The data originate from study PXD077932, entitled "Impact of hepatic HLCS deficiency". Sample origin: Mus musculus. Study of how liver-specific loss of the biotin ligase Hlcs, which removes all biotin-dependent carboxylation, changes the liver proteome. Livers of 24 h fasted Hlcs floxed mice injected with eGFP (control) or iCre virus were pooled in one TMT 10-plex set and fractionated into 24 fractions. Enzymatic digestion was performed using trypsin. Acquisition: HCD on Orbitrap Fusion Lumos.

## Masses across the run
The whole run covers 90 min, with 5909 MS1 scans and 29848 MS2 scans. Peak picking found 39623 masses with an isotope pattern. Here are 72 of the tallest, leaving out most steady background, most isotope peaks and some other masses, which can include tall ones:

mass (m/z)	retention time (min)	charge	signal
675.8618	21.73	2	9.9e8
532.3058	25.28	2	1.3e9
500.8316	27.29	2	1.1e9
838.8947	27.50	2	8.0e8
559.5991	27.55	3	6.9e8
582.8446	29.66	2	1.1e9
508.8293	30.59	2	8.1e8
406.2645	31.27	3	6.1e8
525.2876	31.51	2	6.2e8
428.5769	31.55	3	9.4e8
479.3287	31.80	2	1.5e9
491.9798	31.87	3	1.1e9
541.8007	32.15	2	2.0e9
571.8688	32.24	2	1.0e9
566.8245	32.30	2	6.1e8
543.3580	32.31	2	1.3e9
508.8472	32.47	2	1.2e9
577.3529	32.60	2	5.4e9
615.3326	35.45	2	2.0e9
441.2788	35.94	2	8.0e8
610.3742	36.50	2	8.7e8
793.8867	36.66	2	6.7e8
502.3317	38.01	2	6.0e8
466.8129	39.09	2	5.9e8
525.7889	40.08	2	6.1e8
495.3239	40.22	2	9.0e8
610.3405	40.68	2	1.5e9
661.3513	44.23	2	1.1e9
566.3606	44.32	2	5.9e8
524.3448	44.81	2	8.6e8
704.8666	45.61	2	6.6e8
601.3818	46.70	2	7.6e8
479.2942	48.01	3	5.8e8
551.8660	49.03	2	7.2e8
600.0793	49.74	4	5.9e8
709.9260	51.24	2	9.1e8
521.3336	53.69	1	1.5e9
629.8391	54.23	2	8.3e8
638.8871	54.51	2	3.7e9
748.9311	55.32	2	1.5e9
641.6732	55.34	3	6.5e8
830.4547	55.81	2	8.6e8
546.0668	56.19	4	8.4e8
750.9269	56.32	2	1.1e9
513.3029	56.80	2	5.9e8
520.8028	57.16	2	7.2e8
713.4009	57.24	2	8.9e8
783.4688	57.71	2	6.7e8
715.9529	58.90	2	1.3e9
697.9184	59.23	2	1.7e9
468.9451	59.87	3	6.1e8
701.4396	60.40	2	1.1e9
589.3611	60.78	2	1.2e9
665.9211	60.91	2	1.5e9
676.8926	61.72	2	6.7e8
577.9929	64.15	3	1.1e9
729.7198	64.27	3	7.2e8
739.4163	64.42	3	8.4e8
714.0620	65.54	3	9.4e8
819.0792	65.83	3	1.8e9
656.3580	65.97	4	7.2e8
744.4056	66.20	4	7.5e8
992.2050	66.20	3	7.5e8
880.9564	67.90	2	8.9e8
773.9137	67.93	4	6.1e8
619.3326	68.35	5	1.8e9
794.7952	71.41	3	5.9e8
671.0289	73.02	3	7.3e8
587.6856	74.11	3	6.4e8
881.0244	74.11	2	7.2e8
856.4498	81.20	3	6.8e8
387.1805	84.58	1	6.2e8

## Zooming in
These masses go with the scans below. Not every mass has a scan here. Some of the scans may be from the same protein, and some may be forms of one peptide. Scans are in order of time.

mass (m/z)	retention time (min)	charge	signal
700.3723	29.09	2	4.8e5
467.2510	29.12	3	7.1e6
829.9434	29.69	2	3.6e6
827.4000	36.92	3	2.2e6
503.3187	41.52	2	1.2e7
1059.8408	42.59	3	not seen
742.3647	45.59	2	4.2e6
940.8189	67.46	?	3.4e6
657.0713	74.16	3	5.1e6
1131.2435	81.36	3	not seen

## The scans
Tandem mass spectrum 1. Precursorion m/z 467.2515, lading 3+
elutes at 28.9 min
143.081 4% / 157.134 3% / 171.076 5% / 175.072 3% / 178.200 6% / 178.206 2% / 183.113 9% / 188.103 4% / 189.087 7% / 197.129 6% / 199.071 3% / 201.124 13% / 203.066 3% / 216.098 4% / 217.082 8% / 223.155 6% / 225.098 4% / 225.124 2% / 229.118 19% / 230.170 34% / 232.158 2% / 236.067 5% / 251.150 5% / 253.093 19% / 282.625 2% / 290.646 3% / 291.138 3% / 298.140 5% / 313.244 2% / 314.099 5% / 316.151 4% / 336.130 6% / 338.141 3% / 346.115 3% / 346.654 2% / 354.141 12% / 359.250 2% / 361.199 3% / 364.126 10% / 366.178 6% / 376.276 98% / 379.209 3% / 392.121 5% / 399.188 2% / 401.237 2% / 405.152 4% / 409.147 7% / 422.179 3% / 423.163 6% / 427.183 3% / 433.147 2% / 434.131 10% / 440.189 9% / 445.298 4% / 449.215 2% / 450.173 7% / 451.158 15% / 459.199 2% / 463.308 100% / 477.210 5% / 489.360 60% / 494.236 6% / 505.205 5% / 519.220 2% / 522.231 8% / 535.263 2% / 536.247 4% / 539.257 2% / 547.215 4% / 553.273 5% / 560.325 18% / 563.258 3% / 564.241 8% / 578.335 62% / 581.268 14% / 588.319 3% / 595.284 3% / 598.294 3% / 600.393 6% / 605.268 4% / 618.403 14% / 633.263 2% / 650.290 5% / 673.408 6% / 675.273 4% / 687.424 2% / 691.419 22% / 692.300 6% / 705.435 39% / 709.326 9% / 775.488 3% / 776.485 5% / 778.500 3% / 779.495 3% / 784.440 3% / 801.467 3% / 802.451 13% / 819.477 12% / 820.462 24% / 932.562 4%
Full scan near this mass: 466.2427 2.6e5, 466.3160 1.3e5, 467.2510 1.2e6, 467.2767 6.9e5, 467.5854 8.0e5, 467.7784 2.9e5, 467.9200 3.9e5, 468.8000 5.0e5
Labelled peaks: 175.072 = int. DS-CO | 188.103 = a2 | 189.087 = int. TD-CO | 199.071 = b2-NH3 | 201.124 = int. LD-CO | 203.066 = int. DS | 216.098 = b2 | 217.082 = int. TD | 223.155 = y2-H2O++ | 225.098 = int. DH-CO | 229.118 = int. LD | 230.170 = tag ion | 232.158 = y2++ | 251.150 = int. HI | 253.093 = int. DH | 282.625 = b5-NH3++ | 291.138 = b5++ | 298.140 = int. LDS-H2O | 314.099 = b3-NH3 | 316.151 = int. LDS | 336.130 = int. TDH-H2O | 346.654 = b6-NH3++ | 354.141 = int. TDH | 359.250 = y1-NH3 | 366.178 = int. DHI | 376.276 = y1 | 379.209 = int. HIQ | 401.237 = y5-H2O++ | 445.298 = y2-H2O | 450.173 = b4-H2O | 451.158 = b4-NH3 | 463.308 = y2 | 494.236 = int. DHIQ | 553.273 = a5 | 560.325 = y3-H2O | 563.258 = b5-H2O | 564.241 = b5-NH3 | 578.335 = y3 | 581.268 = b5 | 673.408 = y4-H2O | 691.419 = y4 | 692.300 = b6-NH3 | 709.326 = b6 | 801.467 = y5-H2O | 802.451 = y5-NH3 | 819.477 = y5 | 932.562 = y6
Plausible peptides:
1. NTDHIQLDSK[+229.1629] (99%)

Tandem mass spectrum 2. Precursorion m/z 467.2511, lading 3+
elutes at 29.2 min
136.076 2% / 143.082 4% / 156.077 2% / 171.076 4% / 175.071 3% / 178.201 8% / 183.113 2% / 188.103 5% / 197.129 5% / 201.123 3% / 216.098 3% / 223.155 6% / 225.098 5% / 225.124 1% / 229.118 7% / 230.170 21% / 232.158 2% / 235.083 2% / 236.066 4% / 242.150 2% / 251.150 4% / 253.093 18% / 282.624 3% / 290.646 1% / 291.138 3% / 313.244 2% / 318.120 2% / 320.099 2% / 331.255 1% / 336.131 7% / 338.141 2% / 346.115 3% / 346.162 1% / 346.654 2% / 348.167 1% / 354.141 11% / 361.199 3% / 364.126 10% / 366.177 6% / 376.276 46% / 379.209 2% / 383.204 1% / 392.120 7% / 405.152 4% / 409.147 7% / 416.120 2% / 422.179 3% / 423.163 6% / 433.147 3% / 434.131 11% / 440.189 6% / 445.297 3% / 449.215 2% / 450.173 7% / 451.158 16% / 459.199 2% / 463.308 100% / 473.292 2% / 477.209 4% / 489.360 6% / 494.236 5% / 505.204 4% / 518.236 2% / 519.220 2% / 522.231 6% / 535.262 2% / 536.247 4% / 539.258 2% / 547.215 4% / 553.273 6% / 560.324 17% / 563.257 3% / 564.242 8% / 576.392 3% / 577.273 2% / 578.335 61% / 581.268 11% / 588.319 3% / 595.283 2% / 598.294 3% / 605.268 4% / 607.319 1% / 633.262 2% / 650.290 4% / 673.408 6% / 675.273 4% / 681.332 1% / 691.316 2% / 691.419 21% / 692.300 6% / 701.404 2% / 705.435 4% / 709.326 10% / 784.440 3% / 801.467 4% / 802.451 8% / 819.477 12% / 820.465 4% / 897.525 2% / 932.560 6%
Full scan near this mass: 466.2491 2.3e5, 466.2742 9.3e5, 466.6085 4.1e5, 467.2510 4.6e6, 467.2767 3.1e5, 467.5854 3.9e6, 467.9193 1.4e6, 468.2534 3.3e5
Same precursor as scan 1 and at about the same time. Shared peaks include scan 1's b6, y1, y2, y2++, y3, y4, y5 and y6.
Labelled peaks: 188.103 = a2 | 201.123 = int. LD-CO | 216.098 = b2 | 223.155 = y2-H2O++ | 225.098 = int. DH-CO | 229.118 = int. LD | 230.170 = tag ion | 232.158 = y2++ | 242.150 = int. IQ | 251.150 = int. HI | 253.093 = int. DH | 282.624 = b5-NH3++ | 291.138 = b5++ | 336.131 = int. TDH-H2O | 346.162 = b6-H2O++ | 346.654 = b6-NH3++ | 354.141 = int. TDH | 366.177 = int. DHI | 376.276 = y1 | 379.209 = int. HIQ | 445.297 = y2-H2O | 450.173 = b4-H2O | 451.158 = b4-NH3 | 463.308 = y2 | 494.236 = int. DHIQ | 553.273 = a5 | 560.324 = y3-H2O | 563.257 = b5-H2O | 564.242 = b5-NH3 | 578.335 = y3 | 581.268 = b5 | 673.408 = y4-H2O | 681.332 = a6 | 691.316 = b6-H2O | 691.419 = y4 | 692.300 = b6-NH3 | 709.326 = b6 | 801.467 = y5-H2O | 802.451 = y5-NH3 | 819.477 = y5 | 932.560 = y6
Plausible peptides:
1. NTDHIQLDSK[+229.1629] (99%)

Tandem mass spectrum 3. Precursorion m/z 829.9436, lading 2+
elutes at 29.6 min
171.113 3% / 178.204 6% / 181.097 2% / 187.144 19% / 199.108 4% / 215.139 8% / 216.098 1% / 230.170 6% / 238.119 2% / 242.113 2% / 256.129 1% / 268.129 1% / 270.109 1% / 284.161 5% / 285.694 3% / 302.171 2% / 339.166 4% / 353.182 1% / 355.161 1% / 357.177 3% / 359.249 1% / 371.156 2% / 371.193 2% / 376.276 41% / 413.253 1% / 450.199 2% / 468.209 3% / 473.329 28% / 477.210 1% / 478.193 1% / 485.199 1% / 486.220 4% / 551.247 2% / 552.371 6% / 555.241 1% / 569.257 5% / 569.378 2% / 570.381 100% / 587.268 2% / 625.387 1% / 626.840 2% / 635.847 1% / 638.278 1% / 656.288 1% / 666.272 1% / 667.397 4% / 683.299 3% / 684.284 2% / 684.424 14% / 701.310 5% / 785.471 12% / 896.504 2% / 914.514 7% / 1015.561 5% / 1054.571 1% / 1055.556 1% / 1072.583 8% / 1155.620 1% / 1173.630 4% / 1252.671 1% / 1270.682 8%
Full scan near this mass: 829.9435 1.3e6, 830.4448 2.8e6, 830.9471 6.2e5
Labelled peaks: 171.113 = int. PT-CO | 181.097 = int. PT-H2O | 187.144 = a2 | 199.108 = int. PT | 215.139 = b2 | 216.098 = int. TN | 230.170 = tag ion | 238.119 = int. PTG-H2O | 256.129 = int. PTG | 284.161 = b3-H2O | 302.171 = b3 | 357.177 = int. PTGT | 359.249 = y1-NH3 | 371.193 = b4-H2O | 376.276 = y1 | 473.329 = y2 | 486.220 = int. PTGTE | 552.371 = y3-H2O | 570.381 = y3 | 587.268 = int. PTGTET | 626.840 = y10-H2O++ | 635.847 = y10++ | 667.397 = y4-NH3 | 684.424 = y4 | 785.471 = y5 | 896.504 = y6-H2O | 914.514 = y6 | 1015.561 = y7 | 1054.571 = y8-H2O | 1055.556 = y8-NH3 | 1072.583 = y8 | 1155.620 = y9-H2O | 1173.630 = y9 | 1252.671 = y10-H2O | 1270.682 = y10
Plausible peptides:
1. TLSSPTGTETNPPK[+229.1629] (99%)

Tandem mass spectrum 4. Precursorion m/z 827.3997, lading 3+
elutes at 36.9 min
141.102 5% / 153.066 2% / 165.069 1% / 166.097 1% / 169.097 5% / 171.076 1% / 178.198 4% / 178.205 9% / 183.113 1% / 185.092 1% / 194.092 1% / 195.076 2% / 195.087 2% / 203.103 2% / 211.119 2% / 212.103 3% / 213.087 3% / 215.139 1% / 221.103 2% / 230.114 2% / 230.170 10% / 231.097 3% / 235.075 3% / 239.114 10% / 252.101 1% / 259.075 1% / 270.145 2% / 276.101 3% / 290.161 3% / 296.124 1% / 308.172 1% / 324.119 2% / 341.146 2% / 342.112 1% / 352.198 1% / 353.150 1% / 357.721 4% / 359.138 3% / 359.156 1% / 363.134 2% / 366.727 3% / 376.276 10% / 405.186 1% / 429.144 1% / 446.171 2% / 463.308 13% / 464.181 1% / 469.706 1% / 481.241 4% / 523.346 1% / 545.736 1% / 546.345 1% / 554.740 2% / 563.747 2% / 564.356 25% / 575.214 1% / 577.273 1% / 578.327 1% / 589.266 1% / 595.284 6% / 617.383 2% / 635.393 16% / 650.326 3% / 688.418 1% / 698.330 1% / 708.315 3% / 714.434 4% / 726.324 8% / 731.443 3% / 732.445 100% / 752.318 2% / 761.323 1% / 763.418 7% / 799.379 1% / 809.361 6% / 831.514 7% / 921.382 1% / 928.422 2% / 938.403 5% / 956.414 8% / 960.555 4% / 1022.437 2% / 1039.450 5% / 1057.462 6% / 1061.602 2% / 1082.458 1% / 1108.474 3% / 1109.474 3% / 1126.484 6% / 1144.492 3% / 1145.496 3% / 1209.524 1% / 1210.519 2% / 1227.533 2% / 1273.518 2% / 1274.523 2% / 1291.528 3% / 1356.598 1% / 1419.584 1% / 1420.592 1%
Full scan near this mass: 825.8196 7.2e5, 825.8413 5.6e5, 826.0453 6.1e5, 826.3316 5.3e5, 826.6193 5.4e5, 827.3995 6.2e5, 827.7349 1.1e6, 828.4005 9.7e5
Labelled peaks: 141.102 = int. PA-CO | 169.097 = int. PA | 203.103 = int. TE-CO | 211.119 = a2 | 212.103 = int. QT-H2O | 213.087 = int. TE-H2O | 215.139 = int. TI | 221.103 = b2-H2O | 230.114 = int. QT | 230.170 = tag ion | 231.097 = int. TE | 235.075 = int. SM[+15.9949] | 239.114 = b2 | 270.145 = int. PAT | 276.101 = int. M[+15.9949]Q | 341.146 = int. QTE-H2O | 352.198 = b3 | 357.721 = y5-H2O++ | 359.156 = int. QTE | 363.134 = int. SM[+15.9949]Q | 366.727 = y5++ | 376.276 = y1 | 405.186 = b7-H2O++ | 463.308 = y2 | 464.181 = int. TSM[+15.9949]Q | 469.706 = b8-H2O++ | 481.241 = b4 | 546.345 = y3-H2O | 563.747 = b10-H2O++ | 564.356 = y3 | 577.273 = b5-H2O | 595.284 = b5 | 617.383 = y4-H2O | 635.393 = y4 | 698.330 = a6 | 708.315 = b6-H2O | 714.434 = y5-H2O | 726.324 = b6 | 732.445 = y5 | 809.361 = b7-H2O | 831.514 = y6 | 928.422 = a8 | 938.403 = b8-H2O | 956.414 = b8 | 960.555 = y7 | 1039.450 = b9-H2O | 1057.462 = b9 | 1061.602 = y8 | 1126.484 = b10-H2O | 1144.492 = b10 | 1145.496 = b10 M+1 | 1227.533 = b11-CH4SO | 1273.518 = b11-H2O | 1274.523 = b11-H2O M+1 | 1291.528 = b11 | 1419.584 = b12 | 1420.592 = b12 M+1
Plausible peptides:
1. HTIENMTETSM[+15.9949]QTEVPATSK[+229.1629] (99%)

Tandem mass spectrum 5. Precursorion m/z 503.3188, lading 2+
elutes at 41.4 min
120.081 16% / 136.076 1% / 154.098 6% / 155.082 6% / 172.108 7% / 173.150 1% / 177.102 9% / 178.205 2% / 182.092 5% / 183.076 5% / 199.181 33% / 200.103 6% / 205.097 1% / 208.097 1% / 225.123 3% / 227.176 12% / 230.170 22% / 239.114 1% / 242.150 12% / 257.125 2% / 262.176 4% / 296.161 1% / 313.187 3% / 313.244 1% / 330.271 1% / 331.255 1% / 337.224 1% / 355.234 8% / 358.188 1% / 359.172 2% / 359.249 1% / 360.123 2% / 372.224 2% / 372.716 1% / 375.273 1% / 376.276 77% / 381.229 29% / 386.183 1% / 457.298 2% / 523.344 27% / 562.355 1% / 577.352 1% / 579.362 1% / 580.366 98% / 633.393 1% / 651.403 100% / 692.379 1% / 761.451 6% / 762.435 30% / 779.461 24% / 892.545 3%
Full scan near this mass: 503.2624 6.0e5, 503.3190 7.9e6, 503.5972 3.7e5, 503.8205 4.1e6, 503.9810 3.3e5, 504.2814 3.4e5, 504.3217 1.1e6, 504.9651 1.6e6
Labelled peaks: 120.081 = immonium F | 172.108 = int. QA-CO | 177.102 = int. GF-CO | 199.181 = a2 | 200.103 = int. QA | 205.097 = int. GF | 227.176 = b2 | 230.170 = tag ion | 242.150 = int. LQ | 257.125 = int. QAG | 313.187 = int. LQA | 337.224 = b3-H2O | 355.234 = b3 | 359.249 = y1-NH3 | 376.276 = y1 | 523.344 = y2 | 562.355 = y3-H2O | 580.366 = y3 | 633.393 = y4-H2O | 651.403 = y4 | 762.435 = y5-NH3 | 779.461 = y5 | 892.545 = y6
Plausible peptides:
1. ILQAGFK[+229.1629] (99%)

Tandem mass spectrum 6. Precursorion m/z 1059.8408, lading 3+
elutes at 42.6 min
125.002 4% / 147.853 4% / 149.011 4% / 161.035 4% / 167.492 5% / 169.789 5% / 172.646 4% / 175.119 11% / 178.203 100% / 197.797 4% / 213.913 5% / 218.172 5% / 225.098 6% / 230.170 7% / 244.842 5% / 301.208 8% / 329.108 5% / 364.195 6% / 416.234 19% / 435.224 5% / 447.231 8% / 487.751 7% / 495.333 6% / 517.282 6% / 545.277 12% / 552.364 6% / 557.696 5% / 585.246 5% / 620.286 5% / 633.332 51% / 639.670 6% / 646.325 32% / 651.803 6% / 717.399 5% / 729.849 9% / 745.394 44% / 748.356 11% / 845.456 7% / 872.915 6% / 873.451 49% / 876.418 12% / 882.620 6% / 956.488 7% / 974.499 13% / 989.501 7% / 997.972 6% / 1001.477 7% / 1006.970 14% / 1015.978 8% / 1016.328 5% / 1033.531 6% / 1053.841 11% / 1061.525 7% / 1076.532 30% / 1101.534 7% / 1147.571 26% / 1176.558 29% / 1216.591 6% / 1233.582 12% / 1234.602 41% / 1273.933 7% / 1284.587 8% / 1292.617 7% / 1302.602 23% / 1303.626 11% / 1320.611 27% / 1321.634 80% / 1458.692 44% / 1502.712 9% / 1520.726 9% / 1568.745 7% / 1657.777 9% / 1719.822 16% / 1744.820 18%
Labelled peaks: 175.119 = y1 | 225.098 = int. HS | 230.170 = tag ion | 301.208 = b1 | 416.234 = b2 | 447.231 = y4 | 517.282 = a3 | 545.277 = b3 | 633.332 = y6 | 646.325 = b4 | 717.399 = a5 | 729.849 = y14++ | 745.394 = b5 | 748.356 = y7 | 845.456 = a6 | 872.915 = y17++ | 873.451 = b6 | 876.418 = y8 | 956.488 = b7-H2O | 974.499 = b7 | 989.501 = y9 | 1001.477 = y20++ | 1006.970 = b18-H2O++ | 1015.978 = b18++ | 1033.531 = a8 | 1053.841 = precursor-H2O+++ | 1061.525 = b8 | 1076.532 = y10 | 1147.571 = y11 | 1176.558 = b9 | 1216.591 = y12-H2O | 1233.582 = b10 | 1234.602 = y12 | 1292.617 = a11 | 1302.602 = b11-H2O | 1303.626 = y13-H2O | 1320.611 = b11 | 1321.634 = y13 | 1458.692 = y14 | 1502.712 = b13-H2O | 1520.726 = b13 | 1568.745 = y15-H2O | 1657.777 = y16 | 1719.822 = b15 | 1744.820 = y17
Plausible peptides:
1. [+229.1629]-ADETVQTSDGSISAQHSSASLQDSVNASR (99%)

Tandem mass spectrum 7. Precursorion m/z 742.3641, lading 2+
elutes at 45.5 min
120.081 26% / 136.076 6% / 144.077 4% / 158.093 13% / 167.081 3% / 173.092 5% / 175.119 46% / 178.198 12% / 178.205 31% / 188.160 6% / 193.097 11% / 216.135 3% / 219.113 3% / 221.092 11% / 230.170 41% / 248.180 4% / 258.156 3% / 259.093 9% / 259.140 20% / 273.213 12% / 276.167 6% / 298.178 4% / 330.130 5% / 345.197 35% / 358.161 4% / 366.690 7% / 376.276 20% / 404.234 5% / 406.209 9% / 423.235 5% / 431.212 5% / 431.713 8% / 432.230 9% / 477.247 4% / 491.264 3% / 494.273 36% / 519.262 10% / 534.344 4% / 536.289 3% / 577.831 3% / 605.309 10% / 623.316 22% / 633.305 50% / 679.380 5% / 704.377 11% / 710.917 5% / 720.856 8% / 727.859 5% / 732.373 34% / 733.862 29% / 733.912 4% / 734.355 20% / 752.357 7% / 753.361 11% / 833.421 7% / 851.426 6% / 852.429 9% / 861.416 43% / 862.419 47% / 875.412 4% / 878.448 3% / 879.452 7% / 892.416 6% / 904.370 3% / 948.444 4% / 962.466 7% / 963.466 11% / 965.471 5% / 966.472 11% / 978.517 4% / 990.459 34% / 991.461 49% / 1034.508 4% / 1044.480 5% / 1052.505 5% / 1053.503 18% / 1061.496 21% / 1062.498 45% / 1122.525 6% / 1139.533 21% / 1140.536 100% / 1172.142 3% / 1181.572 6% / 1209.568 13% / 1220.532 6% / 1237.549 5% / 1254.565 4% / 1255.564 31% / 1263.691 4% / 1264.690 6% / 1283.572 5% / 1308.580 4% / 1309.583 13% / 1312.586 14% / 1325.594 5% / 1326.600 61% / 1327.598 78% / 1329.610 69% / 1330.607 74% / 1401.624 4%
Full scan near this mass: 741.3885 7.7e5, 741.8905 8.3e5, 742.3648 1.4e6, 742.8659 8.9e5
Labelled peaks: 120.081 = immonium F | 158.093 = y1-NH3 | 175.119 = y1 | 230.170 = tag ion | 258.156 = y2-H2O | 259.140 = y2-NH3 | 276.167 = y2 | 330.130 = int. EEA | 345.197 = b1 | 358.161 = int. VEE | 404.234 = a2 | 406.209 = y3-NH3 | 423.235 = y3 | 432.230 = b2 | 477.247 = y4-NH3 | 491.264 = a3 | 494.273 = y4 | 519.262 = b3 | 605.309 = y5-H2O | 623.316 = y5 | 633.305 = b4 | 704.377 = a5 | 732.373 = b5 | 752.357 = y6 | 833.421 = y7-H2O | 851.426 = y7 | 861.416 = b6 | 862.419 = b6 M+1 | 948.444 = y8-NH3 | 962.466 = a7 | 965.471 = y8 | 990.459 = b7 | 1052.505 = y9 | 1061.496 = b8 | 1139.533 = y10
Plausible peptides:
1. [+229.1629]-DSSNVEEAFTR (99%)

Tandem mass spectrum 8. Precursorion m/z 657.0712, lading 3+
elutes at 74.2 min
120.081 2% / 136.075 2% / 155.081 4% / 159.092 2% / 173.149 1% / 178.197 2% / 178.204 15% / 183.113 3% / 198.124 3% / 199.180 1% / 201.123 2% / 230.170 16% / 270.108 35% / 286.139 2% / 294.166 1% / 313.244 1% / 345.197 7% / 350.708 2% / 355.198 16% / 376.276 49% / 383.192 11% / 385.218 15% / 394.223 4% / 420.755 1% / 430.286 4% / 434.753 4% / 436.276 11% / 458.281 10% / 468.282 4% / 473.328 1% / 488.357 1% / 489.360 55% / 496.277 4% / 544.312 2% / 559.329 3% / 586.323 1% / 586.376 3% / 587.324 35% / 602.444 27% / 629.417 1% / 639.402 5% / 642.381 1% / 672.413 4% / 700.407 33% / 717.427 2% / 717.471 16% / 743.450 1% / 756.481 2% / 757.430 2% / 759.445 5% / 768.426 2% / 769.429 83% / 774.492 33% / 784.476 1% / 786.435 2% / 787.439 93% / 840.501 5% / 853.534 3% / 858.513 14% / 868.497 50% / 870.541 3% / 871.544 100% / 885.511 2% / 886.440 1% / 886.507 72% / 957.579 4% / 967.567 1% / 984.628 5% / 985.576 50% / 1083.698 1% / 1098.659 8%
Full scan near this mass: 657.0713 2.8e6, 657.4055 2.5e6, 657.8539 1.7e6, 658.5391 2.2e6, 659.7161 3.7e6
Labelled peaks: 155.081 = int. PG | 183.113 = int. LS-H2O | 201.123 = int. LS | 230.170 = tag ion | 270.108 = int. PGD | 286.139 = int. GDI | 345.197 = b1 | 376.276 = y1 | 383.192 = int. LPGD | 430.286 = a2 | 436.276 = y6++ | 458.281 = b2 | 489.360 = y2 | 496.277 = int. PGDIL | 559.329 = a3 | 587.324 = b3 | 602.444 = y3 | 672.413 = a4 | 700.407 = b4 | 717.471 = y4 | 759.445 = a5 | 769.429 = b5-H2O | 774.492 = y5 | 787.439 = b5 | 853.534 = y6-H2O | 858.513 = a6 | 868.497 = b6-H2O | 871.544 = y6 | 886.507 = b6 | 957.579 = a7 | 967.567 = b7-H2O | 984.628 = y7 | 985.576 = b7 | 1083.698 = y8 | 1098.659 = b8
Plausible peptides:
1. [+229.1629]-DIELSVVLPGDILK[+229.1629] (99%)

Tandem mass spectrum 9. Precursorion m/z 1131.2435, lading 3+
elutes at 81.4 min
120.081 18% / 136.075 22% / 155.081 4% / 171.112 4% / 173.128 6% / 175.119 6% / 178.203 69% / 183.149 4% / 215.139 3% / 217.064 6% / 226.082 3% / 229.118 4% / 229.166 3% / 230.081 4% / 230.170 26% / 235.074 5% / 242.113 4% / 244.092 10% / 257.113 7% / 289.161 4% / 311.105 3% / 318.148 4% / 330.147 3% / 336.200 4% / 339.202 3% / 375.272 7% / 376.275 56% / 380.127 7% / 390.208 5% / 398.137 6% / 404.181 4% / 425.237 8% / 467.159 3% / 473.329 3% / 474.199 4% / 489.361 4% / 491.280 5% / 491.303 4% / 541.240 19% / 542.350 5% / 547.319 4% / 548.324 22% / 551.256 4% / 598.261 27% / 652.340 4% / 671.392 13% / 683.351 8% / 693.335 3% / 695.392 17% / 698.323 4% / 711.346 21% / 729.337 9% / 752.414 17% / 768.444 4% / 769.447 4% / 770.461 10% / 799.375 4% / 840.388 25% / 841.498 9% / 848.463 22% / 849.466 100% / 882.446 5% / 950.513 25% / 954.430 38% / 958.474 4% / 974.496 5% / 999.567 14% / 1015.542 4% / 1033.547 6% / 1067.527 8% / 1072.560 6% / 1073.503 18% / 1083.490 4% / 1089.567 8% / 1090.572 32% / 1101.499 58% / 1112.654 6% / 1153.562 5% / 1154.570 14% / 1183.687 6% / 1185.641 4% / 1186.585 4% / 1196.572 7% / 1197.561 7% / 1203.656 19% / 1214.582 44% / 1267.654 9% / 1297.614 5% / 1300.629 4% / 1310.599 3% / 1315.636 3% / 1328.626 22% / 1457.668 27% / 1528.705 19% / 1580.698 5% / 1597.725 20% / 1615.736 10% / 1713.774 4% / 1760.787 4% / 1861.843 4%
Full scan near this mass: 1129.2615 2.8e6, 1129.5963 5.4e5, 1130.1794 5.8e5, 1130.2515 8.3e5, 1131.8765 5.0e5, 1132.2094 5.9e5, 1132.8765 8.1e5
Labelled peaks: 120.081 = immonium F | 136.075 = immonium Y | 175.119 = y1 | 230.170 = tag ion | 289.161 = y3 | 390.208 = y4 | 542.350 = b3 | 652.340 = y6 | 671.392 = b4 | 770.461 = b5 | 799.375 = y7 | 841.498 = b6 | 882.446 = y8-CH4SO | 999.567 = b8 | 1067.527 = y10-CH4SO | 1112.654 = b9 | 1183.687 = b10 | 1196.572 = y22++ | 1297.614 = y12-CH4SO | 1713.774 = y16-CH4SO
Plausible peptides:
1. [+229.1629]-AIQEVATGIAFLGITDEATEGQFM[+15.9949]YVTGGR at M+1 (90%)

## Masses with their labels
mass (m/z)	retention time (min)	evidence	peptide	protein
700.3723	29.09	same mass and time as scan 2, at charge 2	NTDHIQLDSK[+229.1629]	Rab43
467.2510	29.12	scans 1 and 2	NTDHIQLDSK[+229.1629]	Rab43
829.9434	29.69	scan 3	TLSSPTGTETNPPK[+229.1629]	Cobll1
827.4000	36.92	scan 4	HTIENMTETSM[+15.9949]QTEVPATSK[+229.1629]	Cobll1
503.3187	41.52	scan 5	ILQAGFK[+229.1629]	Mapre1
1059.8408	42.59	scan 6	[+229.1629]-ADETVQTSDGSISAQHSSASLQDSVNASR	Cobll1
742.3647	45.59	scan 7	[+229.1629]-DSSNVEEAFTR	Rab43
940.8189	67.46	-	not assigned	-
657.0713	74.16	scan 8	[+229.1629]-DIELSVVLPGDILK[+229.1629]	Cobll1
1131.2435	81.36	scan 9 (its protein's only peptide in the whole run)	[+229.1629]-AIQEVATGIAFLGITDEATEGQFM[+15.9949]YVTGGR at M+1	Mbl1 (rests on one peptide)

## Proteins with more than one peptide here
- Scans 1, 2 and 7: 2 peptides of Ras-related protein Rab-43 (Rab43, Q8CG50). These scans cover residues 163-173 and 191-200 of its 210 residues.
- Scans 3, 4, 6 and 8: 4 peptides of Cordon-bleu protein-like 1 (Cobll1, Q3UMF0). These scans cover residues 101-114, 711-739, 851-870 and 894-907 of its 1273 residues.